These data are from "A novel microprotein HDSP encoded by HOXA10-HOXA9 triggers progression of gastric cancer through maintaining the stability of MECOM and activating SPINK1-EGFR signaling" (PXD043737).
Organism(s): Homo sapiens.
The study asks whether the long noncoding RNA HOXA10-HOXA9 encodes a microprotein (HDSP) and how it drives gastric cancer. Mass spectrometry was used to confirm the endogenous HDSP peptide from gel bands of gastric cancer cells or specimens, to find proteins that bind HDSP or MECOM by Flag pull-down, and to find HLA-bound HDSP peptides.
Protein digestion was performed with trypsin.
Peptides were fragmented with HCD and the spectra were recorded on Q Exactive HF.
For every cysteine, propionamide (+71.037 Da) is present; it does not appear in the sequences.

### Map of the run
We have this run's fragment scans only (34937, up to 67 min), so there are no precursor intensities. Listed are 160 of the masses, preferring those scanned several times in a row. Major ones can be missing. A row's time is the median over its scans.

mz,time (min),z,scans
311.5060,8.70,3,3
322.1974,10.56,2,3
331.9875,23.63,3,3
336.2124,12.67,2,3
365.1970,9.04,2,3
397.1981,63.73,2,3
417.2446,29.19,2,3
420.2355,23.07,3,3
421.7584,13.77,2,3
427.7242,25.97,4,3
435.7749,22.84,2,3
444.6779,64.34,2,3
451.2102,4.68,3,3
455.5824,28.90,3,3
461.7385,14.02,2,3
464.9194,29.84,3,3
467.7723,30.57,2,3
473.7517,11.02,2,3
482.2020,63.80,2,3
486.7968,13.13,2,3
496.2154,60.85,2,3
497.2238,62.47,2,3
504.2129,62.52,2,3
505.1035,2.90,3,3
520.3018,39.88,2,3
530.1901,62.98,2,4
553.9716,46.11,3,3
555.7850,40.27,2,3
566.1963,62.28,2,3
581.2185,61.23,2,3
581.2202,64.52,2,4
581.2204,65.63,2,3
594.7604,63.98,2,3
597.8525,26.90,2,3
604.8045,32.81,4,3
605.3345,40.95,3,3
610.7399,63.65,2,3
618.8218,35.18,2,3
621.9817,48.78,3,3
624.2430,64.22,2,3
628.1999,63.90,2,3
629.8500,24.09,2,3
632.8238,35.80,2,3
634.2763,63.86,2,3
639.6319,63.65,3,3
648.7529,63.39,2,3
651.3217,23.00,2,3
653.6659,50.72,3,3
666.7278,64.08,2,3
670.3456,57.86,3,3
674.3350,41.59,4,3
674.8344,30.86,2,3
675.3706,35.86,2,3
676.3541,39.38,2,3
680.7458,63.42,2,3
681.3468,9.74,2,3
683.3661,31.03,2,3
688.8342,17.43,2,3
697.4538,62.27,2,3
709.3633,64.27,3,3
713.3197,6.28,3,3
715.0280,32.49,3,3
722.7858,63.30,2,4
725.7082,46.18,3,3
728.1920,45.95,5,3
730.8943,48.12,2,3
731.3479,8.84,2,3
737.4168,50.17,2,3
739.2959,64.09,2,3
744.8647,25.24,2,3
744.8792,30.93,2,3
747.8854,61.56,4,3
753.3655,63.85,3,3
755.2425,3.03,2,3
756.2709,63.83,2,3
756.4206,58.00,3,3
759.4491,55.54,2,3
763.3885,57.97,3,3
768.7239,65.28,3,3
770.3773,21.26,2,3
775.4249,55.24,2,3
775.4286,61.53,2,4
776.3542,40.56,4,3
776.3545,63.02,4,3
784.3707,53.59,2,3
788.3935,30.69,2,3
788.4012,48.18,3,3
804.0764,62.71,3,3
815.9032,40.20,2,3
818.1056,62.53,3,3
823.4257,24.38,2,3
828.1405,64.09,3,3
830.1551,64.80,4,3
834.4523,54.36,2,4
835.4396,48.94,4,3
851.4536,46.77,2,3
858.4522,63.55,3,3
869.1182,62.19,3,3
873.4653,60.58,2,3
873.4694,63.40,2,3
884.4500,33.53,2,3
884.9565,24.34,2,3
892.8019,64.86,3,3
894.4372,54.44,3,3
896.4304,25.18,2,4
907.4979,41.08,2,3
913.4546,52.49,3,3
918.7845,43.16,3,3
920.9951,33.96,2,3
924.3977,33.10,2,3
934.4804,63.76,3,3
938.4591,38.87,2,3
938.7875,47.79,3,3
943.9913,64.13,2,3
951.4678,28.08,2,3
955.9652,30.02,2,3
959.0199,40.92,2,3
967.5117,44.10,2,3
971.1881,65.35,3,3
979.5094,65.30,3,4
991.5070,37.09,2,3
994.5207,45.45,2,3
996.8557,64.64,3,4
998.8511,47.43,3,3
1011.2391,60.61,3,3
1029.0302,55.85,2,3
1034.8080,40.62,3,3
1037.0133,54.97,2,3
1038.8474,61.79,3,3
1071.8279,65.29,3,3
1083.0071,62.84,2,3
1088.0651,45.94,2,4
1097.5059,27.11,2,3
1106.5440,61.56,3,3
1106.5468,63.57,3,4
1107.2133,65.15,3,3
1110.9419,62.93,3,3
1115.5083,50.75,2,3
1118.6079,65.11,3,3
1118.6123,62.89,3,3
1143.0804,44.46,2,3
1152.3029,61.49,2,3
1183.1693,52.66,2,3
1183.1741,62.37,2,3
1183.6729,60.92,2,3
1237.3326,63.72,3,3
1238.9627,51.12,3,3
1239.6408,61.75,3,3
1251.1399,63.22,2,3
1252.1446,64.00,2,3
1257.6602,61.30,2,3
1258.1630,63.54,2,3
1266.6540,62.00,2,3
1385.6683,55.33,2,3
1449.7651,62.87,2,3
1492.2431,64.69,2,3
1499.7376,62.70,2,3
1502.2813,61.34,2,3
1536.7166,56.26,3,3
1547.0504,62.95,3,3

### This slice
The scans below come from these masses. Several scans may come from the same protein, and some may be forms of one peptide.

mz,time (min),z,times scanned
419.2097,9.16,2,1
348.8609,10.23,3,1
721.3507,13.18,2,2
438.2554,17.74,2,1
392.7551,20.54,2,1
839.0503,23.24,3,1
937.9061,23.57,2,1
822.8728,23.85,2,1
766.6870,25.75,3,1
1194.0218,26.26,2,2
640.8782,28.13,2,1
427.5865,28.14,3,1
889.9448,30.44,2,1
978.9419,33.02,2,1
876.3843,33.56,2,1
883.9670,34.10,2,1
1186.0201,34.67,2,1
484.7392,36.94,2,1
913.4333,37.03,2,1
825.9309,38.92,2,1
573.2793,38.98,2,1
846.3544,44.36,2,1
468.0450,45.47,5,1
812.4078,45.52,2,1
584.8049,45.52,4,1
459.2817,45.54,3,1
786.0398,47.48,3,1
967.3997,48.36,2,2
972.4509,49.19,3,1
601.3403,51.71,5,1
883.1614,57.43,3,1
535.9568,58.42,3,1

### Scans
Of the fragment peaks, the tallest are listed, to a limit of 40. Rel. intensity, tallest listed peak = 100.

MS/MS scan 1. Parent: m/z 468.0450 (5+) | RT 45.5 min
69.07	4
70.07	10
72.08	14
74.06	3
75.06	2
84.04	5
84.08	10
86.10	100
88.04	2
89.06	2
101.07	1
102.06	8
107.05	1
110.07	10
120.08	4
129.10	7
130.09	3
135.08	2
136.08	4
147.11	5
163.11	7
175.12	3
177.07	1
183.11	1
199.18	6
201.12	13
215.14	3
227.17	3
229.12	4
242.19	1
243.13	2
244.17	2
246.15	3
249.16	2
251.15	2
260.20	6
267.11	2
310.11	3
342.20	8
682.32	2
ID: ILDILEYIHEHEYVHGDIK (prob. 90%)
Fragment annotation:
69.07	4	none
70.07	10	none
72.08	14	V immonium
74.06	3	y1^2+
75.06	2	none
84.04	5	E-H2O immonium
84.08	10	K-NH3 immonium
86.10	100	L/I immonium
88.04	2	D immonium
89.06	2	none
101.07	1	none
102.06	8	E immonium
107.05	1	none
110.07	10	H immonium
120.08	4	none
129.10	7	y1-H2O
130.09	3	y1-NH3
135.08	2	none
136.08	4	Y immonium
147.11	5	y1
163.11	7	none
175.12	3	none
177.07	1	none
183.11	1	none
199.18	6	a2
201.12	13	internal-LD-CO
215.14	3	internal-LE-CO
227.17	3	b2
229.12	4	internal-LD
242.19	1	y2-H2O
243.13	2	internal-LE
244.17	2	none
246.15	3	none
249.16	2	none
251.15	2	internal-IH
260.20	6	y2
267.11	2	internal-HE
310.11	3	internal-HGD
342.20	8	b3
682.32	2	y11^2+

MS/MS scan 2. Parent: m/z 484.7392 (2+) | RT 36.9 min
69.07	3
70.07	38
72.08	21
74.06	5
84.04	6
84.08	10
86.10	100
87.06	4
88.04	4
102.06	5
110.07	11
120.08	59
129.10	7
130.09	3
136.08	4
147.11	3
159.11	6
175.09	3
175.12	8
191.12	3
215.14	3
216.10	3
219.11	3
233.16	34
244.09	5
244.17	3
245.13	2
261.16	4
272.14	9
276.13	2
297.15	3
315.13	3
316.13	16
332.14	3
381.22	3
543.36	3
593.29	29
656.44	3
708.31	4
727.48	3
ID: FIDPFCR (prob. 75%)
Fragment annotation:
69.07	3	none
70.07	38	P immonium
72.08	21	none
74.06	5	none
84.04	6	none
84.08	10	none
86.10	100	L/I immonium
87.06	4	none
88.04	4	D immonium
102.06	5	none
110.07	11	none
120.08	59	F immonium
129.10	7	none
130.09	3	none
136.08	4	none
147.11	3	none
159.11	6	none
175.09	3	none
175.12	8	y1
191.12	3	none
215.14	3	none
216.10	3	none
219.11	3	none
233.16	34	a2
244.09	5	none
244.17	3	none
245.13	2	internal-PF
261.16	4	b2
272.14	9	none
276.13	2	none
297.15	3	y4^2+
315.13	3	none
316.13	16	none
332.14	3	y2-NH3
381.22	3	none
543.36	3	none
593.29	29	y4
656.44	3	none
708.31	4	y5
727.48	3	none

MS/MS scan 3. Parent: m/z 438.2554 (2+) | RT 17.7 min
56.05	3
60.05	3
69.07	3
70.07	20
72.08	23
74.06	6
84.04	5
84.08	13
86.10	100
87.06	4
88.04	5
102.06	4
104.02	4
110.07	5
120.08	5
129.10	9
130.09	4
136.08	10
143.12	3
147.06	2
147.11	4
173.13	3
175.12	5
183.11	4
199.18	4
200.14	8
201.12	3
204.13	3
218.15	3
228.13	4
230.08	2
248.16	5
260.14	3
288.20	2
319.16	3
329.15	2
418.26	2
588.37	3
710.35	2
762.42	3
ID: ICAVGITK (prob. 98%)
Fragment annotation:
56.05	3	none
60.05	3	none
69.07	3	none
70.07	20	none
72.08	23	V immonium
74.06	6	T immonium
84.04	5	none
84.08	13	K-NH3 immonium
86.10	100	L/I immonium
87.06	4	none
88.04	5	none
102.06	4	none
104.02	4	none
110.07	5	none
120.08	5	none
129.10	9	y1-H2O
130.09	4	y1-NH3
136.08	10	none
143.12	3	none
147.06	2	none
147.11	4	y1
173.13	3	none
175.12	5	none
183.11	4	none
199.18	4	none
200.14	8	none
201.12	3	y4-NH3^2+
204.13	3	none
218.15	3	none
228.13	4	internal-AVG
230.08	2	none
248.16	5	y2
260.14	3	a2
288.20	2	none
319.16	3	none
329.15	2	none
418.26	2	y4
588.37	3	y6
710.35	2	none
762.42	3	y7

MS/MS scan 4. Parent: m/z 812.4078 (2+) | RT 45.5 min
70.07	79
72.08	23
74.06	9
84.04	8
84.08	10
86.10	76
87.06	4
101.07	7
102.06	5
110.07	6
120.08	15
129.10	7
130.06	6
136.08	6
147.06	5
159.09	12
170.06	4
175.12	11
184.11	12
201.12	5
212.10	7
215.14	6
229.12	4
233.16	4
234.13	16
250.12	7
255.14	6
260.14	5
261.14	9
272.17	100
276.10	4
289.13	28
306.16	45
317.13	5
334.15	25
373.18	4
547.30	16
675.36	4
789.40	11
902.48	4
ID: WFLTCINQPQFR (prob. 99%)
Fragment annotation:
70.07	79	P immonium
72.08	23	none
74.06	9	T immonium
84.04	8	Q-NH3 immonium
84.08	10	none
86.10	76	L/I immonium
87.06	4	N immonium
101.07	7	Q immonium
102.06	5	none
110.07	6	none
120.08	15	F immonium
129.10	7	none
130.06	6	none
136.08	6	none
147.06	5	none
159.09	12	W immonium
170.06	4	none
175.12	11	y1
184.11	12	none
201.12	5	none
212.10	7	none
215.14	6	internal-LT
229.12	4	none
233.16	4	none
234.13	16	none
250.12	7	none
255.14	6	none
260.14	5	none
261.14	9	none
272.17	100	none
276.10	4	internal-TC
289.13	28	none
306.16	45	a2
317.13	5	none
334.15	25	b2
373.18	4	internal-PQF
547.30	16	y4
675.36	4	y5
789.40	11	y6
902.48	4	y7

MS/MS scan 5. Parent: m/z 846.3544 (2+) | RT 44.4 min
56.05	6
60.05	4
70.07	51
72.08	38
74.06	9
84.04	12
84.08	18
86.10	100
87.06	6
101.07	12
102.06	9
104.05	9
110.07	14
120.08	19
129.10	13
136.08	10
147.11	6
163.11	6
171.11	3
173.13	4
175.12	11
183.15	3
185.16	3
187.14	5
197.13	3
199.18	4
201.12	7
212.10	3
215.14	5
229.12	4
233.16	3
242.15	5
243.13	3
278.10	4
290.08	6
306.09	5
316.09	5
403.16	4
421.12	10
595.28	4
ID: MCDLVSDFDGFSER (prob. 90%)
Fragment annotation:
56.05	6	none
60.05	4	S immonium
70.07	51	none
72.08	38	V immonium
74.06	9	none
84.04	12	E-H2O immonium
84.08	18	none
86.10	100	L/I immonium
87.06	6	none
101.07	12	none
102.06	9	E immonium
104.05	9	M immonium
110.07	14	none
120.08	19	F immonium
129.10	13	none
136.08	10	none
147.11	6	none
163.11	6	none
171.11	3	none
173.13	4	none
175.12	11	y1
183.15	3	none
185.16	3	none
187.14	5	none
197.13	3	none
199.18	4	none
201.12	7	internal-DL-CO
212.10	3	none
215.14	5	none
229.12	4	internal-DL
233.16	3	none
242.15	5	none
243.13	3	none
278.10	4	a2
290.08	6	internal-CD
306.09	5	b2
316.09	5	none
403.16	4	internal-CDL
421.12	10	b3
595.28	4	y5

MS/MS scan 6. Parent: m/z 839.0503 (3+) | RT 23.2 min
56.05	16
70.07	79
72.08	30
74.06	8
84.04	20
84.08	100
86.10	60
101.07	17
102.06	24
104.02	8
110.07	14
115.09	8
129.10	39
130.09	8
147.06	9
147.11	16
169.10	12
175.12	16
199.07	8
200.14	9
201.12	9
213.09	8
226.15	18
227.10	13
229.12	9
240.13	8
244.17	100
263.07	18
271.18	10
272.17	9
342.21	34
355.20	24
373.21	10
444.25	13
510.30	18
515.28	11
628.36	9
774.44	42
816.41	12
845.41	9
ID: KAAAPAPEEEM[+15.9949]DECEQALAAEPK (prob. 90%)
Fragment annotation:
56.05	16	none
70.07	79	P immonium
72.08	30	none
74.06	8	y1^2+
84.04	20	E-H2O immonium
84.08	100	K-NH3 immonium
86.10	60	L/I immonium
101.07	17	Q immonium
102.06	24	E immonium
104.02	8	none
110.07	14	none
115.09	8	none
129.10	39	y1-H2O
130.09	8	y1-NH3
147.06	9	none
147.11	16	y1
169.10	12	internal-AP
175.12	16	none
199.07	8	none
200.14	9	b2
201.12	9	none
213.09	8	none
226.15	18	y2-H2O
227.10	13	internal-PE
229.12	9	none
240.13	8	internal-AAP
244.17	100	y2
263.07	18	internal-M[+15.9949]D
271.18	10	b3
272.17	9	none
342.21	34	b4
355.20	24	y3-H2O
373.21	10	y3
444.25	13	y4
510.30	18	b6
515.28	11	y5
628.36	9	y6
774.44	42	none
816.41	12	none
845.41	9	none

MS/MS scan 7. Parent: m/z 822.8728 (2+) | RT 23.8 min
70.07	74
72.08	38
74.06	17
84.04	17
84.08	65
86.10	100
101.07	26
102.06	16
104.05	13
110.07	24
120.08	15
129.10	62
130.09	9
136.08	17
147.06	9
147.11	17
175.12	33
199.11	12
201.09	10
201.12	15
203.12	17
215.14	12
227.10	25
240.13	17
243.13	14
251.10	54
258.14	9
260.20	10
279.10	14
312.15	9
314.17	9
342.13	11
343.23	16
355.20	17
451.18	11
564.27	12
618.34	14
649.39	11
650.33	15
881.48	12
ID: DYTGCSTSESLSPVK (prob. 60%)
Fragment annotation:
70.07	74	P immonium
72.08	38	V immonium
74.06	17	T immonium
84.04	17	E-H2O immonium
84.08	65	K-NH3 immonium
86.10	100	L/I immonium
101.07	26	none
102.06	16	E immonium
104.05	13	none
110.07	24	none
120.08	15	none
129.10	62	y1-H2O
130.09	9	y1-NH3
136.08	17	Y immonium
147.06	9	none
147.11	17	y1
175.12	33	none
199.11	12	none
201.09	10	none
201.12	15	none
203.12	17	none
215.14	12	none
227.10	25	none
240.13	17	none
243.13	14	none
251.10	54	a2
258.14	9	none
260.20	10	none
279.10	14	b2
312.15	9	none
314.17	9	none
342.13	11	none
343.23	16	y3
355.20	17	none
451.18	11	none
564.27	12	none
618.34	14	none
649.39	11	none
650.33	15	none
881.48	12	none

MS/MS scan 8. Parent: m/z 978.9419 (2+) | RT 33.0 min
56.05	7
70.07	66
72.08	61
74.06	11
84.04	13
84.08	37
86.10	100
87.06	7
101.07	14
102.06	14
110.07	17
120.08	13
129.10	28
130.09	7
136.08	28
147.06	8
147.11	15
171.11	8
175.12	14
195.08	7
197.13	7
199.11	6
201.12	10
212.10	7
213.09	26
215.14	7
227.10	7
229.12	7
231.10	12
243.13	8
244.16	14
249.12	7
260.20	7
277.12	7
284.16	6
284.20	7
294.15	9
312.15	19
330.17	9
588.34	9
ID: ETVYCLNDDDETEVLK (prob. 90%)
Fragment annotation:
56.05	7	none
70.07	66	none
72.08	61	V immonium
74.06	11	T immonium
84.04	13	E-H2O immonium
84.08	37	K-NH3 immonium
86.10	100	L/I immonium
87.06	7	N immonium
101.07	14	none
102.06	14	a1
110.07	17	none
120.08	13	none
129.10	28	y1-H2O
130.09	7	y1-NH3
136.08	28	Y immonium
147.06	8	none
147.11	15	y1
171.11	8	none
175.12	14	none
195.08	7	none
197.13	7	none
199.11	6	none
201.12	10	internal-TV
212.10	7	none
213.09	26	b2-H2O
215.14	7	none
227.10	7	none
229.12	7	internal-EV
231.10	12	b2
243.13	8	none
244.16	14	none
249.12	7	none
260.20	7	y2
277.12	7	none
284.16	6	none
284.20	7	none
294.15	9	none
312.15	19	b3-H2O
330.17	9	b3
588.34	9	none

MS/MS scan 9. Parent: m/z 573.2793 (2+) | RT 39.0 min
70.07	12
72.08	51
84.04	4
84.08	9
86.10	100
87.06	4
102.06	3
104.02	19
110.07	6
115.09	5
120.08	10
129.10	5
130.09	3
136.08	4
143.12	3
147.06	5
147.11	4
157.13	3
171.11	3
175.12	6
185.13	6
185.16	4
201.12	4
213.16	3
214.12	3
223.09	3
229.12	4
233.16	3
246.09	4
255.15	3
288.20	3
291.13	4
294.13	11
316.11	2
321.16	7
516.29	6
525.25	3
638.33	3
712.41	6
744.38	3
ID: CFSVLGFCK (prob. 95%)
Fragment annotation:
70.07	12	none
72.08	51	V immonium
84.04	4	none
84.08	9	K-NH3 immonium
86.10	100	L/I immonium
87.06	4	none
102.06	3	none
104.02	19	none
110.07	6	none
115.09	5	none
120.08	10	F immonium
129.10	5	y1-H2O
130.09	3	y1-NH3
136.08	4	none
143.12	3	internal-LG-CO
147.06	5	a1
147.11	4	y1
157.13	3	none
171.11	3	internal-LG
175.12	6	none
185.13	6	none
185.16	4	internal-VL-CO
201.12	4	none
213.16	3	internal-VL
214.12	3	none
223.09	3	none
229.12	4	none
233.16	3	none
246.09	4	none
255.15	3	none
288.20	3	none
291.13	4	none
294.13	11	a2
316.11	2	none
321.16	7	y2
516.29	6	none
525.25	3	y4
638.33	3	y5
712.41	6	none
744.38	3	none

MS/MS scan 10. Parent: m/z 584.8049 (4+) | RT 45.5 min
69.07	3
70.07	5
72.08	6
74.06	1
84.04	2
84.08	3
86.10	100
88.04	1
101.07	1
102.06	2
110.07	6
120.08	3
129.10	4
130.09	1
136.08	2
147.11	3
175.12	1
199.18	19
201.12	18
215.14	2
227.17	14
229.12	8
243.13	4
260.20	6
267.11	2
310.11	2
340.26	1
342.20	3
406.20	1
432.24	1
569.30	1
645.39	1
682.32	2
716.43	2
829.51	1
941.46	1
Same neutral mass as scan 1, at another charge and at about the same time. Shared peaks include that scan's b2, b3, y1, y1^2+, y2 and y11^2+.
ID: ILDILEYIHEHEYVHGDIK (prob. 90%)
Fragment annotation:
69.07	3	none
70.07	5	none
72.08	6	V immonium
74.06	1	y1^2+
84.04	2	E-H2O immonium
84.08	3	K-NH3 immonium
86.10	100	L/I immonium
88.04	1	D immonium
101.07	1	none
102.06	2	E immonium
110.07	6	H immonium
120.08	3	none
129.10	4	y1-H2O
130.09	1	y1-NH3
136.08	2	Y immonium
147.11	3	y1
175.12	1	none
199.18	19	a2
201.12	18	internal-LD-CO
215.14	2	internal-LE-CO
227.17	14	b2
229.12	8	internal-LD
243.13	4	internal-LE
260.20	6	y2
267.11	2	internal-HE
310.11	2	internal-HGD
340.26	1	none
342.20	3	b3
406.20	1	internal-LEY
432.24	1	y4
569.30	1	y5
645.39	1	none
682.32	2	y11^2+
716.43	2	none
829.51	1	none
941.46	1	y15^2+
Apparently also in the isolation window: LLIIASIGQLK (2+), giving 340.26 is b3, 645.39 is y6, 716.43 is y7, 829.51 is y8

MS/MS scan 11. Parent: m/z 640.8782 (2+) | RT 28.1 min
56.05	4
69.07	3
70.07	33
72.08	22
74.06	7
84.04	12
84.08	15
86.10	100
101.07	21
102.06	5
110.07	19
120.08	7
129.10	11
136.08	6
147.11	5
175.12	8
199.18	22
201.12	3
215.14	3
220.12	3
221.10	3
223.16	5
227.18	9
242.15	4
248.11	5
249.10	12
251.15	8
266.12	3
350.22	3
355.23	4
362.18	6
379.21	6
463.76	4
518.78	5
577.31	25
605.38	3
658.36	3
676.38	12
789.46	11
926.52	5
ID: IIQHLVPASFR (prob. 99%)
Fragment annotation:
56.05	4	none
69.07	3	none
70.07	33	P immonium
72.08	22	V immonium
74.06	7	none
84.04	12	Q-NH3 immonium
84.08	15	none
86.10	100	L/I immonium
101.07	21	Q immonium
102.06	5	none
110.07	19	H immonium
120.08	7	F immonium
129.10	11	none
136.08	6	none
147.11	5	none
175.12	8	y1
199.18	22	a2
201.12	3	none
215.14	3	none
220.12	3	none
221.10	3	none
223.16	5	internal-HL-CO
227.18	9	b2
242.15	4	internal-IQ
248.11	5	none
249.10	12	none
251.15	8	internal-HL
266.12	3	internal-QH
350.22	3	internal-HLV
355.23	4	b3
362.18	6	none
379.21	6	internal-IQH
463.76	4	y8^2+
518.78	5	y9-H2O^2+
577.31	25	y5
605.38	3	b5
658.36	3	none
676.38	12	y6
789.46	11	y7
926.52	5	y8

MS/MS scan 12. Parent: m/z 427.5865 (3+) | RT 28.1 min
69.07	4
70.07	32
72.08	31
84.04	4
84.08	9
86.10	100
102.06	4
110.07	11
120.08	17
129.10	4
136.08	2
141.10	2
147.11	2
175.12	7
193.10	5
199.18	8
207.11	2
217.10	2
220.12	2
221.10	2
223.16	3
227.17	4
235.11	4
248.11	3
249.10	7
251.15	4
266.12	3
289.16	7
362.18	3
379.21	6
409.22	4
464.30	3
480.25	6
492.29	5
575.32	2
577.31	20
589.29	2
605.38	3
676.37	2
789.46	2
The same neutral mass as scan 11, at another charge and at about the same time. Recurring here: that scan's b2, b5, y1, y5, y6 and y7.
ID: IIQHLVPASFR (prob. 99%)
Fragment annotation:
69.07	4	none
70.07	32	P immonium
72.08	31	V immonium
84.04	4	Q-NH3 immonium
84.08	9	none
86.10	100	L/I immonium
102.06	4	none
110.07	11	H immonium
120.08	17	F immonium
129.10	4	none
136.08	2	none
141.10	2	none
147.11	2	none
175.12	7	y1
193.10	5	none
199.18	8	a2
207.11	2	internal-SF-CO
217.10	2	internal-SF-H2O
220.12	2	none
221.10	2	none
223.16	3	internal-HL-CO
227.17	4	b2
235.11	4	internal-SF
248.11	3	none
249.10	7	none
251.15	4	internal-HL
266.12	3	internal-QH
289.16	7	y5^2+
362.18	3	none
379.21	6	internal-IQH
409.22	4	y3
464.30	3	a4
480.25	6	y4
492.29	5	b4
575.32	2	none
577.31	20	y5
589.29	2	none
605.38	3	b5
676.37	2	y6
789.46	2	y7

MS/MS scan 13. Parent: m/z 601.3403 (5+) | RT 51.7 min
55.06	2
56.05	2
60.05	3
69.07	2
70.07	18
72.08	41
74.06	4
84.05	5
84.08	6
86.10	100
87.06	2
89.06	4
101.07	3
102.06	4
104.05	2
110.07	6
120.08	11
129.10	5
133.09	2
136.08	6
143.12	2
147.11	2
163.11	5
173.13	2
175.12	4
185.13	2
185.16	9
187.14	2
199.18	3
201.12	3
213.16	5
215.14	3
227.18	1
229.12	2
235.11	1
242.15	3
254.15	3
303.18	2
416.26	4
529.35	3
ID: VLGTLAAVFVSHLHADHHTGLPSILLQR (prob. 60%)
Fragment annotation:
55.06	2	none
56.05	2	none
60.05	3	S immonium
69.07	2	none
70.07	18	P immonium
72.08	41	V immonium
74.06	4	T immonium
84.05	5	Q-NH3 immonium
84.08	6	none
86.10	100	L/I immonium
87.06	2	none
89.06	4	none
101.07	3	Q immonium
102.06	4	none
104.05	2	none
110.07	6	H immonium
120.08	11	F immonium
129.10	5	none
133.09	2	none
136.08	6	none
143.12	2	none
147.11	2	none
163.11	5	none
173.13	2	internal-SI-CO
175.12	4	y1
185.13	2	internal-LA
185.16	9	a2
187.14	2	internal-TL-CO
199.18	3	internal-IL-CO
201.12	3	internal-SI
213.16	5	b2
215.14	3	internal-TL
227.18	1	internal-IL
229.12	2	none
235.11	1	none
242.15	3	internal-LQ
254.15	3	none
303.18	2	y2
416.26	4	y3
529.35	3	y4

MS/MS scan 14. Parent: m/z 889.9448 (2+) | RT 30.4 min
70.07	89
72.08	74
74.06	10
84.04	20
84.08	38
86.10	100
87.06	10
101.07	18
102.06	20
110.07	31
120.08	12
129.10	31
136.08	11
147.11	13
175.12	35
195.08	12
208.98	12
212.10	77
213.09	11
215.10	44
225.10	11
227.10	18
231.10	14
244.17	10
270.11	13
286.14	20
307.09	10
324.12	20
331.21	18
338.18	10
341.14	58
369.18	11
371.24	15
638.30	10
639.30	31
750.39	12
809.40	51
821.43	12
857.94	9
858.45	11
ID: NPEISHLLNNPDIM[+15.9949]R (prob. 50%)
Fragment annotation:
70.07	89	P immonium
72.08	74	none
74.06	10	none
84.04	20	E-H2O immonium
84.08	38	none
86.10	100	L/I immonium
87.06	10	a1
101.07	18	none
102.06	20	E immonium
110.07	31	H immonium
120.08	12	none
129.10	31	none
136.08	11	none
147.11	13	none
175.12	35	y1
195.08	12	b2-NH3
208.98	12	none
212.10	77	b2
213.09	11	internal-PD
215.10	44	none
225.10	11	internal-SH
227.10	18	internal-PE
231.10	14	none
244.17	10	none
270.11	13	none
286.14	20	none
307.09	10	none
324.12	20	b3-NH3
331.21	18	none
338.18	10	internal-ISH
341.14	58	b3
369.18	11	none
371.24	15	y3-CH4SO
638.30	10	none
639.30	31	none
750.39	12	none
809.40	51	none
821.43	12	none
857.94	9	parent-CH4SO^2+
858.45	11	parent-CH4SO^2+ isotope
Apparently also in the isolation window: VDATEESDLAQQYGVR (2+), giving 215.10 is b2, 286.14 is b3, 331.21 is y3, 750.39 is y6, 821.43 is y7

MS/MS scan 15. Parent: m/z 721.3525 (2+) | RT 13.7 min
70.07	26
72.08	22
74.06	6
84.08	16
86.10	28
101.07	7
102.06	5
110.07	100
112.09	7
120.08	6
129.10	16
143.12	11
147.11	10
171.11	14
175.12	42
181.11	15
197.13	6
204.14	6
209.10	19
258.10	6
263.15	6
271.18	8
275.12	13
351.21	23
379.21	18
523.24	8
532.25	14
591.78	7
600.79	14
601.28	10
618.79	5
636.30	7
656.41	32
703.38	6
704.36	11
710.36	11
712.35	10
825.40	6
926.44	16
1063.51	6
ID: AVAHHTDCTFIR (prob. 99%)
Fragment annotation:
70.07	26	none
72.08	22	V immonium
74.06	6	T immonium
84.08	16	none
86.10	28	L/I immonium
101.07	7	none
102.06	5	none
110.07	100	H immonium
112.09	7	R-NH3 immonium
120.08	6	F immonium
129.10	16	none
143.12	11	a2
147.11	10	none
171.11	14	b2
175.12	42	y1
181.11	15	internal-AH-CO
197.13	6	none
204.14	6	none
209.10	19	internal-AH
258.10	6	none
263.15	6	none
271.18	8	y2-NH3
275.12	13	internal-HH
351.21	23	a4
379.21	18	b4
523.24	8	y8-H2O^2+
532.25	14	y8^2+
591.78	7	y9-H2O^2+
600.79	14	y9^2+
601.28	10	none
618.79	5	none
636.30	7	y10^2+
656.41	32	none
703.38	6	none
704.36	11	none
710.36	11	y5
712.35	10	parent-H2O^2+
825.40	6	y6
926.44	16	y7
1063.51	6	y8

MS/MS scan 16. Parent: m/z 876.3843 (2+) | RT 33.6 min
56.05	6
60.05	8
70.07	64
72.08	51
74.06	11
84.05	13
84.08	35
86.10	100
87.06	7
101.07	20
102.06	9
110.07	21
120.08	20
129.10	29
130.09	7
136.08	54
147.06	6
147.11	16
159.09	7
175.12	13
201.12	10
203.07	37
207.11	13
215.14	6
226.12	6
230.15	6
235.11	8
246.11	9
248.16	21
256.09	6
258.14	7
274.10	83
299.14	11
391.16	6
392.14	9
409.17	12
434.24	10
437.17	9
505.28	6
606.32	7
ID: SDAYYCTGDVTAWTK (prob. 99%)
Fragment annotation:
56.05	6	none
60.05	8	a1
70.07	64	none
72.08	51	V immonium
74.06	11	T immonium
84.05	13	none
84.08	35	K-NH3 immonium
86.10	100	none
87.06	7	none
101.07	20	none
102.06	9	none
110.07	21	none
120.08	20	none
129.10	29	y1-H2O
130.09	7	y1-NH3
136.08	54	Y immonium
147.06	6	none
147.11	16	y1
159.09	7	W immonium
175.12	13	none
201.12	10	internal-VT
203.07	37	b2
207.11	13	internal-AY-CO
215.14	6	none
226.12	6	none
230.15	6	y2-H2O
235.11	8	internal-AY
246.11	9	a3
248.16	21	y2
256.09	6	b3-H2O
258.14	7	none
274.10	83	b3
299.14	11	none
391.16	6	none
392.14	9	none
409.17	12	a4
434.24	10	y3
437.17	9	b4
505.28	6	y4
606.32	7	y5

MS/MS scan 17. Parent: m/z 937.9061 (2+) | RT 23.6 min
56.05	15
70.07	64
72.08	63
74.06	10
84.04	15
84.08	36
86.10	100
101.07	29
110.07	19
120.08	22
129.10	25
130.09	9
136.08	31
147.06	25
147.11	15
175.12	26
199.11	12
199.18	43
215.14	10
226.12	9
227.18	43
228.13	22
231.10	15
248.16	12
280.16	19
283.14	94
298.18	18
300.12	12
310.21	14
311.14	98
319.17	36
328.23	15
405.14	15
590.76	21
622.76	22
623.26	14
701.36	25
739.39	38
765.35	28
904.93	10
ID: LLTECPPM[+15.9949]M[+15.9949]DTEYTK (prob. 90%)
Fragment annotation:
56.05	15	none
70.07	64	P immonium
72.08	63	none
74.06	10	T immonium
84.04	15	E-H2O immonium
84.08	36	K-NH3 immonium
86.10	100	L/I immonium
101.07	29	none
110.07	19	none
120.08	22	none
129.10	25	y1-H2O
130.09	9	y1-NH3
136.08	31	Y immonium
147.06	25	none
147.11	15	y1
175.12	26	none
199.11	12	none
199.18	43	a2
215.14	10	none
226.12	9	none
227.18	43	b2
228.13	22	none
231.10	15	none
248.16	12	y2
280.16	19	none
283.14	94	none
298.18	18	none
300.12	12	none
310.21	14	b3-H2O
311.14	98	none
319.17	36	none
328.23	15	b3
405.14	15	internal-TEC
590.76	21	y10-CH4SO^2+
622.76	22	y10^2+
623.26	14	none
701.36	25	none
739.39	38	none
765.35	28	none
904.93	10	none

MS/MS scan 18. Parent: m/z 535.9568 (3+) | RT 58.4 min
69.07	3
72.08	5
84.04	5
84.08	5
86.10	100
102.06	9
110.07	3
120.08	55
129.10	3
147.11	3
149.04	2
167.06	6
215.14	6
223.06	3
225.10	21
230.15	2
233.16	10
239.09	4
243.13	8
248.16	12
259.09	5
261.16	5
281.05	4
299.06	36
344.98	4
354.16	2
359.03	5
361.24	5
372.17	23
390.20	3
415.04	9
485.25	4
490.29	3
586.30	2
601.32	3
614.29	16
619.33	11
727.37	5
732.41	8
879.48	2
ID: SHFIEIFLEELTK (prob. 99%)
Fragment annotation:
69.07	3	none
72.08	5	none
84.04	5	E-H2O immonium
84.08	5	K-NH3 immonium
86.10	100	L/I immonium
102.06	9	E immonium
110.07	3	H immonium
120.08	55	F immonium
129.10	3	y1-H2O
147.11	3	y1
149.04	2	none
167.06	6	none
215.14	6	internal-LT
223.06	3	none
225.10	21	b2
230.15	2	y2-H2O
233.16	10	internal-FI-CO
239.09	4	none
243.13	8	internal-IE
248.16	12	y2
259.09	5	internal-EE
261.16	5	internal-FI
281.05	4	none
299.06	36	none
344.98	4	none
354.16	2	none
359.03	5	none
361.24	5	y3
372.17	23	b3
390.20	3	internal-FIE
415.04	9	none
485.25	4	b4
490.29	3	y4
586.30	2	a5
601.32	3	y5-H2O
614.29	16	b5
619.33	11	y5
727.37	5	b6
732.41	8	y6
879.48	2	y7

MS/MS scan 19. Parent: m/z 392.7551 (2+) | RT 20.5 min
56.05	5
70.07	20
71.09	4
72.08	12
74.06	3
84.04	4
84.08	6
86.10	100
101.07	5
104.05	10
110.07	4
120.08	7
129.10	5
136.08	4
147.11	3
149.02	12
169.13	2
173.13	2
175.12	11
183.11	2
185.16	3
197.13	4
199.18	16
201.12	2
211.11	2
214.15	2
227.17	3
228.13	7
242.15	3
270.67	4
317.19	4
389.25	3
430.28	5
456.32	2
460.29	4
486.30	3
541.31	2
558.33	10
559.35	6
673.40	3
ID: none found

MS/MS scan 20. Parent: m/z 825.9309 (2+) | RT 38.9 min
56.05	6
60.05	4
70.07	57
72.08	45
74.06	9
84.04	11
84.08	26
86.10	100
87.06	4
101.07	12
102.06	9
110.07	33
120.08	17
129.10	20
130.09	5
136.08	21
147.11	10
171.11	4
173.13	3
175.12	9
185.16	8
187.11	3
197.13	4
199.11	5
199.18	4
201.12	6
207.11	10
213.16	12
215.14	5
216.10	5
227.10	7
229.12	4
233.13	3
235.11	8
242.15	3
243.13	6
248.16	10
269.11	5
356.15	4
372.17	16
ID: YAHMINGFTALALTK (prob. 90%)
Fragment annotation:
56.05	6	none
60.05	4	none
70.07	57	none
72.08	45	none
74.06	9	T immonium
84.04	11	none
84.08	26	K-NH3 immonium
86.10	100	L/I immonium
87.06	4	N immonium
101.07	12	none
102.06	9	none
110.07	33	H immonium
120.08	17	F immonium
129.10	20	y1-H2O
130.09	5	y1-NH3
136.08	21	Y immonium
147.11	10	y1
171.11	4	none
173.13	3	none
175.12	9	none
185.16	8	none
187.11	3	none
197.13	4	internal-LT-H2O
199.11	5	none
199.18	4	none
201.12	6	none
207.11	10	a2
213.16	12	none
215.14	5	internal-LT
216.10	5	none
227.10	7	none
229.12	4	none
233.13	3	none
235.11	8	b2
242.15	3	none
243.13	6	none
248.16	10	y2
269.11	5	internal-HM
356.15	4	none
372.17	16	b3

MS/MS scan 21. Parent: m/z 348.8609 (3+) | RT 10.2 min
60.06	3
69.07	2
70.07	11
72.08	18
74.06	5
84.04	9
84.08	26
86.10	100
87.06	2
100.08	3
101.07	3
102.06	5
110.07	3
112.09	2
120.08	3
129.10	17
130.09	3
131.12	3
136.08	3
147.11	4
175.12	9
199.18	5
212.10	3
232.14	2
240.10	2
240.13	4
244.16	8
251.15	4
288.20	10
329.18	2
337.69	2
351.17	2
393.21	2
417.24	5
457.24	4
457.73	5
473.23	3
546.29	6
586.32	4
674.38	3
ID: none found

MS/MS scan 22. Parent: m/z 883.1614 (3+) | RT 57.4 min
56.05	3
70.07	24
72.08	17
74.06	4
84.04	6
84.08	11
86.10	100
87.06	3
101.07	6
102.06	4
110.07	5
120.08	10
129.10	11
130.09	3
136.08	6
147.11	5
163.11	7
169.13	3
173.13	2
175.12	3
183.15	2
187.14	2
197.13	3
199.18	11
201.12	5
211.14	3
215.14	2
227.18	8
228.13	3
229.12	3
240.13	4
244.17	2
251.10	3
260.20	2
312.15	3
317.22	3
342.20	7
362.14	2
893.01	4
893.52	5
ID: LLDYTEKPLYENLRDILLQGLK (prob. 90%)
Fragment annotation:
56.05	3	none
70.07	24	P immonium
72.08	17	none
74.06	4	y1^2+
84.04	6	E-H2O immonium
84.08	11	K-NH3 immonium
86.10	100	L/I immonium
87.06	3	N immonium
101.07	6	Q immonium
102.06	4	E immonium
110.07	5	none
120.08	10	none
129.10	11	y1-H2O
130.09	3	y1-NH3
136.08	6	Y immonium
147.11	5	y1
163.11	7	none
169.13	3	none
173.13	2	none
175.12	3	none
183.15	2	internal-PL-CO
187.14	2	none
197.13	3	none
199.18	11	a2
201.12	5	internal-LD-CO
211.14	3	internal-PL
215.14	2	none
227.18	8	b2
228.13	3	internal-NL
229.12	3	internal-LD
240.13	4	none
244.17	2	none
251.10	3	none
260.20	2	y2
312.15	3	none
317.22	3	y3
342.20	7	b3
362.14	2	none
893.01	4	y15^2+
893.52	5	y15^2+ isotope

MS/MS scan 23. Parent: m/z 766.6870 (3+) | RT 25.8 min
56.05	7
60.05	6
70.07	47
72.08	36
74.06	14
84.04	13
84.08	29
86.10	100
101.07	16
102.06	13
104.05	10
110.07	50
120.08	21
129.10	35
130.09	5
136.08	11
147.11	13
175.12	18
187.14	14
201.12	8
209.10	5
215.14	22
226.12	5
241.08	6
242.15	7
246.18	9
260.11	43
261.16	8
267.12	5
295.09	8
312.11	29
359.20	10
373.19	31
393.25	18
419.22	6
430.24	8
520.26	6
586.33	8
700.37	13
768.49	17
ID: CHDGTIEFTSIDAHNGVAPSR (prob. 90%)
Fragment annotation:
56.05	7	none
60.05	6	S immonium
70.07	47	P immonium
72.08	36	V immonium
74.06	14	T immonium
84.04	13	E-H2O immonium
84.08	29	none
86.10	100	L/I immonium
101.07	16	none
102.06	13	E immonium
104.05	10	none
110.07	50	H immonium
120.08	21	F immonium
129.10	35	none
130.09	5	none
136.08	11	none
147.11	13	none
175.12	18	y1
187.14	14	internal-TI-CO
201.12	8	internal-SI
209.10	5	internal-AH
215.14	22	internal-TI
226.12	5	none
241.08	6	none
242.15	7	none
246.18	9	none
260.11	43	none
261.16	8	none
267.12	5	none
295.09	8	none
312.11	29	b2
359.20	10	y3
373.19	31	none
393.25	18	none
419.22	6	y8^2+
430.24	8	y4
520.26	6	none
586.33	8	y6
700.37	13	y7
768.49	17	none

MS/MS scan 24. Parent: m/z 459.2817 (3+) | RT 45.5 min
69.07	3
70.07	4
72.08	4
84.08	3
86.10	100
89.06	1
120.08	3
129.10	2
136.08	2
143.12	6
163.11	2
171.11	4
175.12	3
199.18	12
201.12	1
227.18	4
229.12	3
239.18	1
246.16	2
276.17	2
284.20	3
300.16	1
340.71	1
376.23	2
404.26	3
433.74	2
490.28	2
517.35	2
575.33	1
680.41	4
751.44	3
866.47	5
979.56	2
ID: ILGLLDAYLKTR (prob. 99%)
Fragment annotation:
69.07	3	none
70.07	4	none
72.08	4	none
84.08	3	K-NH3 immonium
86.10	100	L/I immonium
89.06	1	none
120.08	3	none
129.10	2	none
136.08	2	Y immonium
143.12	6	internal-LG-CO
163.11	2	none
171.11	4	internal-LG
175.12	3	y1
199.18	12	a2
201.12	1	internal-LD-CO
227.18	4	b2
229.12	3	internal-LD
239.18	1	none
246.16	2	none
276.17	2	y2
284.20	3	b3
300.16	1	internal-LDA
340.71	1	y5^2+
376.23	2	y6^2+
404.26	3	y3
433.74	2	y7^2+
490.28	2	y8^2+
517.35	2	y4
575.33	1	y10^2+
680.41	4	y5
751.44	3	y6
866.47	5	y7
979.56	2	y8

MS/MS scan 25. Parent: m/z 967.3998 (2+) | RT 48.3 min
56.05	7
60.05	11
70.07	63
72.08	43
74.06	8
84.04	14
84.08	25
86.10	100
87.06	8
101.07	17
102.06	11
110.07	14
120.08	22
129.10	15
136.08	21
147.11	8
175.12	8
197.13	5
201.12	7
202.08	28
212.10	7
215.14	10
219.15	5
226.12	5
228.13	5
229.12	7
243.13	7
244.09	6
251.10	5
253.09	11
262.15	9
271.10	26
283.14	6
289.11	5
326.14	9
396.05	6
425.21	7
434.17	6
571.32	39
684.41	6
ID: SNSEASVDSASM[+15.9949]EDFWR (prob. 60%)
Fragment annotation:
56.05	7	none
60.05	11	a1
70.07	63	none
72.08	43	V immonium
74.06	8	none
84.04	14	E-H2O immonium
84.08	25	none
86.10	100	none
87.06	8	N immonium
101.07	17	none
102.06	11	E immonium
110.07	14	none
120.08	22	F immonium
129.10	15	none
136.08	21	none
147.11	8	none
175.12	8	y1
197.13	5	none
201.12	7	none
202.08	28	b2
212.10	7	none
215.14	10	none
219.15	5	none
226.12	5	none
228.13	5	none
229.12	7	none
243.13	7	none
244.09	6	none
251.10	5	none
253.09	11	none
262.15	9	none
271.10	26	b3-H2O
283.14	6	none
289.11	5	b3
326.14	9	none
396.05	6	none
425.21	7	none
434.17	6	none
571.32	39	none
684.41	6	none

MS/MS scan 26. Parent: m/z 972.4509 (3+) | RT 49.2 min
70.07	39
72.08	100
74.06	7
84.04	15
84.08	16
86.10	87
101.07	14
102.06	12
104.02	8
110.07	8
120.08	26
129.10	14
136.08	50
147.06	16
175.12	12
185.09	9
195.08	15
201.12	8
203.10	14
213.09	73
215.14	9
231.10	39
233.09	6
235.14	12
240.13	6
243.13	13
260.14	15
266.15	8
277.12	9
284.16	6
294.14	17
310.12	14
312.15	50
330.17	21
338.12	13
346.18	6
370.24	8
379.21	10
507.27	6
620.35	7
ID: ETVYCLNDDDETEVLKEDIIQGFR (prob. 90%)
Fragment annotation:
70.07	39	none
72.08	100	V immonium
74.06	7	T immonium
84.04	15	E-H2O immonium
84.08	16	K-NH3 immonium
86.10	87	L/I immonium
101.07	14	Q immonium
102.06	12	a1
104.02	8	none
110.07	8	none
120.08	26	F immonium
129.10	14	none
136.08	50	Y immonium
147.06	16	none
175.12	12	y1
185.09	9	none
195.08	15	none
201.12	8	internal-TV
203.10	14	a2
213.09	73	b2-H2O
215.14	9	none
231.10	39	b2
233.09	6	none
235.14	12	none
240.13	6	none
243.13	13	none
260.14	15	none
266.15	8	none
277.12	9	none
284.16	6	none
294.14	17	none
310.12	14	internal-YC-CO
312.15	50	b3-H2O
330.17	21	b3
338.12	13	internal-YC
346.18	6	none
370.24	8	none
379.21	10	y3
507.27	6	y4
620.35	7	y5

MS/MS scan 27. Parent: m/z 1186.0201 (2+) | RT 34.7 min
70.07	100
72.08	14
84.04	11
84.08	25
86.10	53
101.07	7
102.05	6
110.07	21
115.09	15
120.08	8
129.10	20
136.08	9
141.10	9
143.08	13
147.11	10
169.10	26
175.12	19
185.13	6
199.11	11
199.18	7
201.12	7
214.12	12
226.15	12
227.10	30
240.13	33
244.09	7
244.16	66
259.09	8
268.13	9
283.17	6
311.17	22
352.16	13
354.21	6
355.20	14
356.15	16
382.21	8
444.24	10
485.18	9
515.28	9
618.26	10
Compared with scan 6, the neutral mass is about 144.10 Da lighter. Shared peaks include scan 6's y1, y2, y4 and y5.
ID: AAAPAPEEEMDECEQALAAEPK (prob. 90%)
Fragment annotation:
70.07	100	P immonium
72.08	14	none
84.04	11	E-H2O immonium
84.08	25	K-NH3 immonium
86.10	53	L/I immonium
101.07	7	Q immonium
102.05	6	E immonium
110.07	21	none
115.09	15	a2
120.08	8	none
129.10	20	y1-H2O
136.08	9	none
141.10	9	internal-AP-CO
143.08	13	b2
147.11	10	y1
169.10	26	internal-AP
175.12	19	none
185.13	6	internal-AL
199.11	11	internal-PE-CO
199.18	7	none
201.12	7	none
214.12	12	b3
226.15	12	y2-H2O
227.10	30	internal-PE
240.13	33	internal-AAP
244.09	7	none
244.16	66	y2
259.09	8	internal-EE
268.13	9	none
283.17	6	a4
311.17	22	b4
352.16	13	none
354.21	6	a5
355.20	14	y3-H2O
356.15	16	internal-PEE
382.21	8	b5
444.24	10	y4
485.18	9	internal-PEEE
515.28	9	y5
618.26	10	none

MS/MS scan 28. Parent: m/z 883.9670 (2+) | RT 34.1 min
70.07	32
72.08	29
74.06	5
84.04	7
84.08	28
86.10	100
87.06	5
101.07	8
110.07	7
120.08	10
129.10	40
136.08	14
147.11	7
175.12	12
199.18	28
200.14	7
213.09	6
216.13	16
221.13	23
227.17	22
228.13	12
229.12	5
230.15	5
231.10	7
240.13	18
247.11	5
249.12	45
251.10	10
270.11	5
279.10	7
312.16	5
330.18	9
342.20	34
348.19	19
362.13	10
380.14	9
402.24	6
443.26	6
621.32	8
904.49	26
ID: LLDYTEKPLYENLR (prob. 90%)
Fragment annotation:
70.07	32	P immonium
72.08	29	none
74.06	5	T immonium
84.04	7	E-H2O immonium
84.08	28	K-NH3 immonium
86.10	100	L/I immonium
87.06	5	N immonium
101.07	8	none
110.07	7	none
120.08	10	none
129.10	40	none
136.08	14	Y immonium
147.11	7	none
175.12	12	y1
199.18	28	a2
200.14	7	internal-NL-CO
213.09	6	internal-TE-H2O
216.13	16	none
221.13	23	none
227.17	22	b2
228.13	12	internal-NL
229.12	5	internal-LD
230.15	5	none
231.10	7	internal-TE
240.13	18	none
247.11	5	none
249.12	45	none
251.10	10	internal-DY-CO
270.11	5	none
279.10	7	internal-DY
312.16	5	none
330.18	9	none
342.20	34	b3
348.19	19	none
362.13	10	internal-DYT-H2O
380.14	9	internal-DYT
402.24	6	y3
443.26	6	none
621.32	8	none
904.49	26	y7

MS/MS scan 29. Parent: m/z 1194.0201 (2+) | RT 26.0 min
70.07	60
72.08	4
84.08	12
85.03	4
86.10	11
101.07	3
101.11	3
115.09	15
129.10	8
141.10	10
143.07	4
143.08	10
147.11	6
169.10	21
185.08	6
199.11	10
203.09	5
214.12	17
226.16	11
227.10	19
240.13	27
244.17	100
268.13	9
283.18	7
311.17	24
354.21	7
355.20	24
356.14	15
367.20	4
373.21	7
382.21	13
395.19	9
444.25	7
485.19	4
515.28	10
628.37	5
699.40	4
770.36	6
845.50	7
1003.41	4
Compared with scan 27, the neutral mass is about 16.00 Da heavier. Recurring here: that scan's b2, b3, b4, b5, y1, y2, y4 and y5.
ID: AAAPAPEEEM[+15.9949]DECEQALAAEPK (prob. 99%)
Fragment annotation:
70.07	60	P immonium
72.08	4	none
84.08	12	K-NH3 immonium
85.03	4	none
86.10	11	L/I immonium
101.07	3	Q immonium
101.11	3	K immonium
115.09	15	a2
129.10	8	y1-H2O
141.10	10	internal-AP-CO
143.07	4	none
143.08	10	b2
147.11	6	y1
169.10	21	internal-AP
185.08	6	none
199.11	10	internal-PE-CO
203.09	5	none
214.12	17	b3
226.16	11	y2-H2O
227.10	19	internal-PE
240.13	27	internal-AAP
244.17	100	y2
268.13	9	none
283.18	7	a4
311.17	24	b4
354.21	7	a5
355.20	24	y3-H2O
356.14	15	internal-PEE
367.20	4	none
373.21	7	y3
382.21	13	b5
395.19	9	internal-PAPE
444.25	7	y4
485.19	4	internal-PEEE
515.28	10	y5
628.37	5	y6
699.40	4	y7
770.36	6	none
845.50	7	none
1003.41	4	y17^2+

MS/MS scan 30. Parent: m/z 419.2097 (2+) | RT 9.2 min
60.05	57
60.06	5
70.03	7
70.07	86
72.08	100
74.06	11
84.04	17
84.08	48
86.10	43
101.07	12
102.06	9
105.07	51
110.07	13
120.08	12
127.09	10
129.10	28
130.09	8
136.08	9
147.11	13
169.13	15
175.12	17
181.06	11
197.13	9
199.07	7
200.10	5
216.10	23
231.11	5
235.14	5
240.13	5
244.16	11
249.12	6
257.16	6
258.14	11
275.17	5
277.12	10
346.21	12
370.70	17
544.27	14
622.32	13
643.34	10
ID: SQFEAQK (prob. 99%)
Fragment annotation:
60.05	57	a1
60.06	5	none
70.03	7	none
70.07	86	none
72.08	100	none
74.06	11	none
84.04	17	E-H2O immonium
84.08	48	K-NH3 immonium
86.10	43	none
101.07	12	Q immonium
102.06	9	E immonium
105.07	51	none
110.07	13	none
120.08	12	F immonium
127.09	10	none
129.10	28	y1-H2O
130.09	8	y1-NH3
136.08	9	none
147.11	13	y1
169.13	15	none
175.12	17	none
181.06	11	none
197.13	9	none
199.07	7	b2-NH3
200.10	5	none
216.10	23	b2
231.11	5	none
235.14	5	none
240.13	5	none
244.16	11	none
249.12	6	none
257.16	6	y2-H2O
258.14	11	y2-NH3
275.17	5	y2
277.12	10	none
346.21	12	y3
370.70	17	none
544.27	14	none
622.32	13	y5
643.34	10	none

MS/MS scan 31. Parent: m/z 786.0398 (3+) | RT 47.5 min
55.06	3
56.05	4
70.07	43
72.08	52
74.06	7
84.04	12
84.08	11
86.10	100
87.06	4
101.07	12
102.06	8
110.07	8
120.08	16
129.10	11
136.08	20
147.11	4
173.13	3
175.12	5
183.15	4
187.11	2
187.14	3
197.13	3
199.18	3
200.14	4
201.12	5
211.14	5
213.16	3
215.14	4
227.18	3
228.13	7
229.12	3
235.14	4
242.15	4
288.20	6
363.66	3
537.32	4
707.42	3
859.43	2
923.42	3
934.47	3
ID: HNYECLVYVQLPFM[+15.9949]EDLR (prob. 40%) / PGRPASGEQESGSASADGAPSRER (prob. 10%)
Fragment annotation for the first candidate:
55.06	3	none
56.05	4	none
70.07	43	P immonium
72.08	52	V immonium
74.06	7	none
84.04	12	E-H2O immonium
84.08	11	none
86.10	100	L/I immonium
87.06	4	N immonium
101.07	12	Q immonium
102.06	8	E immonium
110.07	8	H immonium
120.08	16	F immonium
129.10	11	none
136.08	20	Y immonium
147.11	4	none
173.13	3	none
175.12	5	y1
183.15	4	internal-LP-CO
187.11	2	none
187.14	3	none
197.13	3	none
199.18	3	none
200.14	4	internal-VQ-CO
201.12	5	internal-DL-CO
211.14	5	internal-LP
213.16	3	internal-LV
215.14	4	none
227.18	3	none
228.13	7	internal-VQ
229.12	3	internal-DL
235.14	4	none
242.15	4	internal-QL
288.20	6	y2
363.66	3	none
537.32	4	none
707.42	3	none
859.43	2	y7-CH4SO
923.42	3	y7
934.47	3	none

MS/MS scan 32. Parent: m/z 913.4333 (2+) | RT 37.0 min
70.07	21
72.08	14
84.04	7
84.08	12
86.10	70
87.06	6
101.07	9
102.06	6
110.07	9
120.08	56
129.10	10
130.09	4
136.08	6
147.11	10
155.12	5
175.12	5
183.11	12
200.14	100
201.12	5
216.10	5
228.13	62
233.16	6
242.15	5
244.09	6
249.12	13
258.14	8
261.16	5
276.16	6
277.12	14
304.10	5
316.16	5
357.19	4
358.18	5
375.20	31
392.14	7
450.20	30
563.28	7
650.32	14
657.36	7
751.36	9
ID: NLFEDQNTLTSICEK (prob. 99%)
Fragment annotation:
70.07	21	none
72.08	14	none
84.04	7	E-H2O immonium
84.08	12	K-NH3 immonium
86.10	70	L/I immonium
87.06	6	a1
101.07	9	Q immonium
102.06	6	E immonium
110.07	9	none
120.08	56	F immonium
129.10	10	y1-H2O
130.09	4	y1-NH3
136.08	6	none
147.11	10	y1
155.12	5	none
175.12	5	none
183.11	12	internal-SI-H2O
200.14	100	a2
201.12	5	internal-SI
216.10	5	internal-NT
228.13	62	b2
233.16	6	internal-LF-CO
242.15	5	none
244.09	6	internal-DQ
249.12	13	internal-FE-CO
258.14	8	y2-H2O
261.16	5	internal-LF
276.16	6	y2
277.12	14	internal-FE
304.10	5	internal-CE
316.16	5	none
357.19	4	b3-H2O
358.18	5	b3-NH3
375.20	31	b3
392.14	7	internal-FED
450.20	30	y3
563.28	7	y4
650.32	14	y5
657.36	7	none
751.36	9	y6

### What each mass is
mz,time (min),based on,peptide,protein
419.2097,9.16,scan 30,SQFEAQK,IDH1
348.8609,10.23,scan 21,unknown,-
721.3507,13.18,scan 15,AVAHHTDCTFIR,PSMC5
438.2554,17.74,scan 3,ICAVGITK,CSE1L
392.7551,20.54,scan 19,unknown,-
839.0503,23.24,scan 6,KAAAPAPEEEM[+15.9949]DECEQALAAEPK,EEF1G
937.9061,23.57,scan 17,LLTECPPM[+15.9949]M[+15.9949]DTEYTK,CSE1L
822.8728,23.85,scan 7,DYTGCSTSESLSPVK (uncertain),"MPZL1, if the peptide is right"
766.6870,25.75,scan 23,CHDGTIEFTSIDAHNGVAPSR,VRK1
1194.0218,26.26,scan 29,AAAPAPEEEM[+15.9949]DECEQALAAEPK,EEF1G
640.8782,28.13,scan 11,IIQHLVPASFR,MCMBP
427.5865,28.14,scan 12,IIQHLVPASFR,MCMBP
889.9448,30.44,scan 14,NPEISHLLNNPDIM[+15.9949]R (only a guess),"UBQLN2, if the peptide is right"
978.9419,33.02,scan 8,ETVYCLNDDDETEVLK,XRCC5
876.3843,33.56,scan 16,SDAYYCTGDVTAWTK,PARP1
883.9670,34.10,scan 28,LLDYTEKPLYENLR,VRK1
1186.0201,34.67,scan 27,AAAPAPEEEMDECEQALAAEPK,EEF1G
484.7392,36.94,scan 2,FIDPFCR (uncertain),"RRP1, if the peptide is right"
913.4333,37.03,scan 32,NLFEDQNTLTSICEK,CSE1L
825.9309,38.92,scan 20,YAHMINGFTALALTK,ADSS2
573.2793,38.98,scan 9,CFSVLGFCK,XRCC5
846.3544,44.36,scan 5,MCDLVSDFDGFSER,ADSS2
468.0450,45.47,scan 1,ILDILEYIHEHEYVHGDIK,VRK1
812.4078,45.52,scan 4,WFLTCINQPQFR,EEF1G
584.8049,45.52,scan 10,ILDILEYIHEHEYVHGDIK,VRK1
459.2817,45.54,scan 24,ILGLLDAYLKTR,EEF1G
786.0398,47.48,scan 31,HNYECLVYVQLPFM[+15.9949]EDLR (only a guess),"XRCC5, if the peptide is right"
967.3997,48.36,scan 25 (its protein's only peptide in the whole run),SNSEASVDSASM[+15.9949]EDFWR (uncertain),"ARHGAP28, if the peptide is right (rests on one peptide)"
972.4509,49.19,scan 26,ETVYCLNDDDETEVLKEDIIQGFR,XRCC5
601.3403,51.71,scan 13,VLGTLAAVFVSHLHADHHTGLPSILLQR (uncertain),"ELAC2, if the peptide is right"
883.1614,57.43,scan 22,LLDYTEKPLYENLRDILLQGLK,VRK1
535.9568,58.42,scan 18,SHFIEIFLEELTK,RRP1

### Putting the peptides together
- Scans 1, 10, 22, 23 and 28: 4 peptides of Serine/threonine-protein kinase VRK1 (VRK1, Q99986). These scans cover residues 161-179, 220-240 and 308-329 of its 396 residues.
- Scans 3, 17 and 32: 3 peptides of Exportin-2 (CSE1L, P55060). These scans cover residues 332-346 and 841-863 of its 971 residues.
- Scans 4, 6, 24, 27 and 29: 4 peptides of Elongation factor 1-gamma (EEF1G, P26641). These scans cover residues 138-149, 190-201 and 253-275 of its 437 residues.
- Scans 5 and 20: 2 peptides of Adenylosuccinate synthetase isozyme 2 (ADSS2, P30520). These scans cover residues 181-194 and 348-362 of its 456 residues.
- Scans 8, 9 and 26: 3 peptides of X-ray repair cross-complementing protein 5 (XRCC5, P13010). These scans cover residues 292-315 and 339-347 of its 732 residues. Scan 31 may belong here too.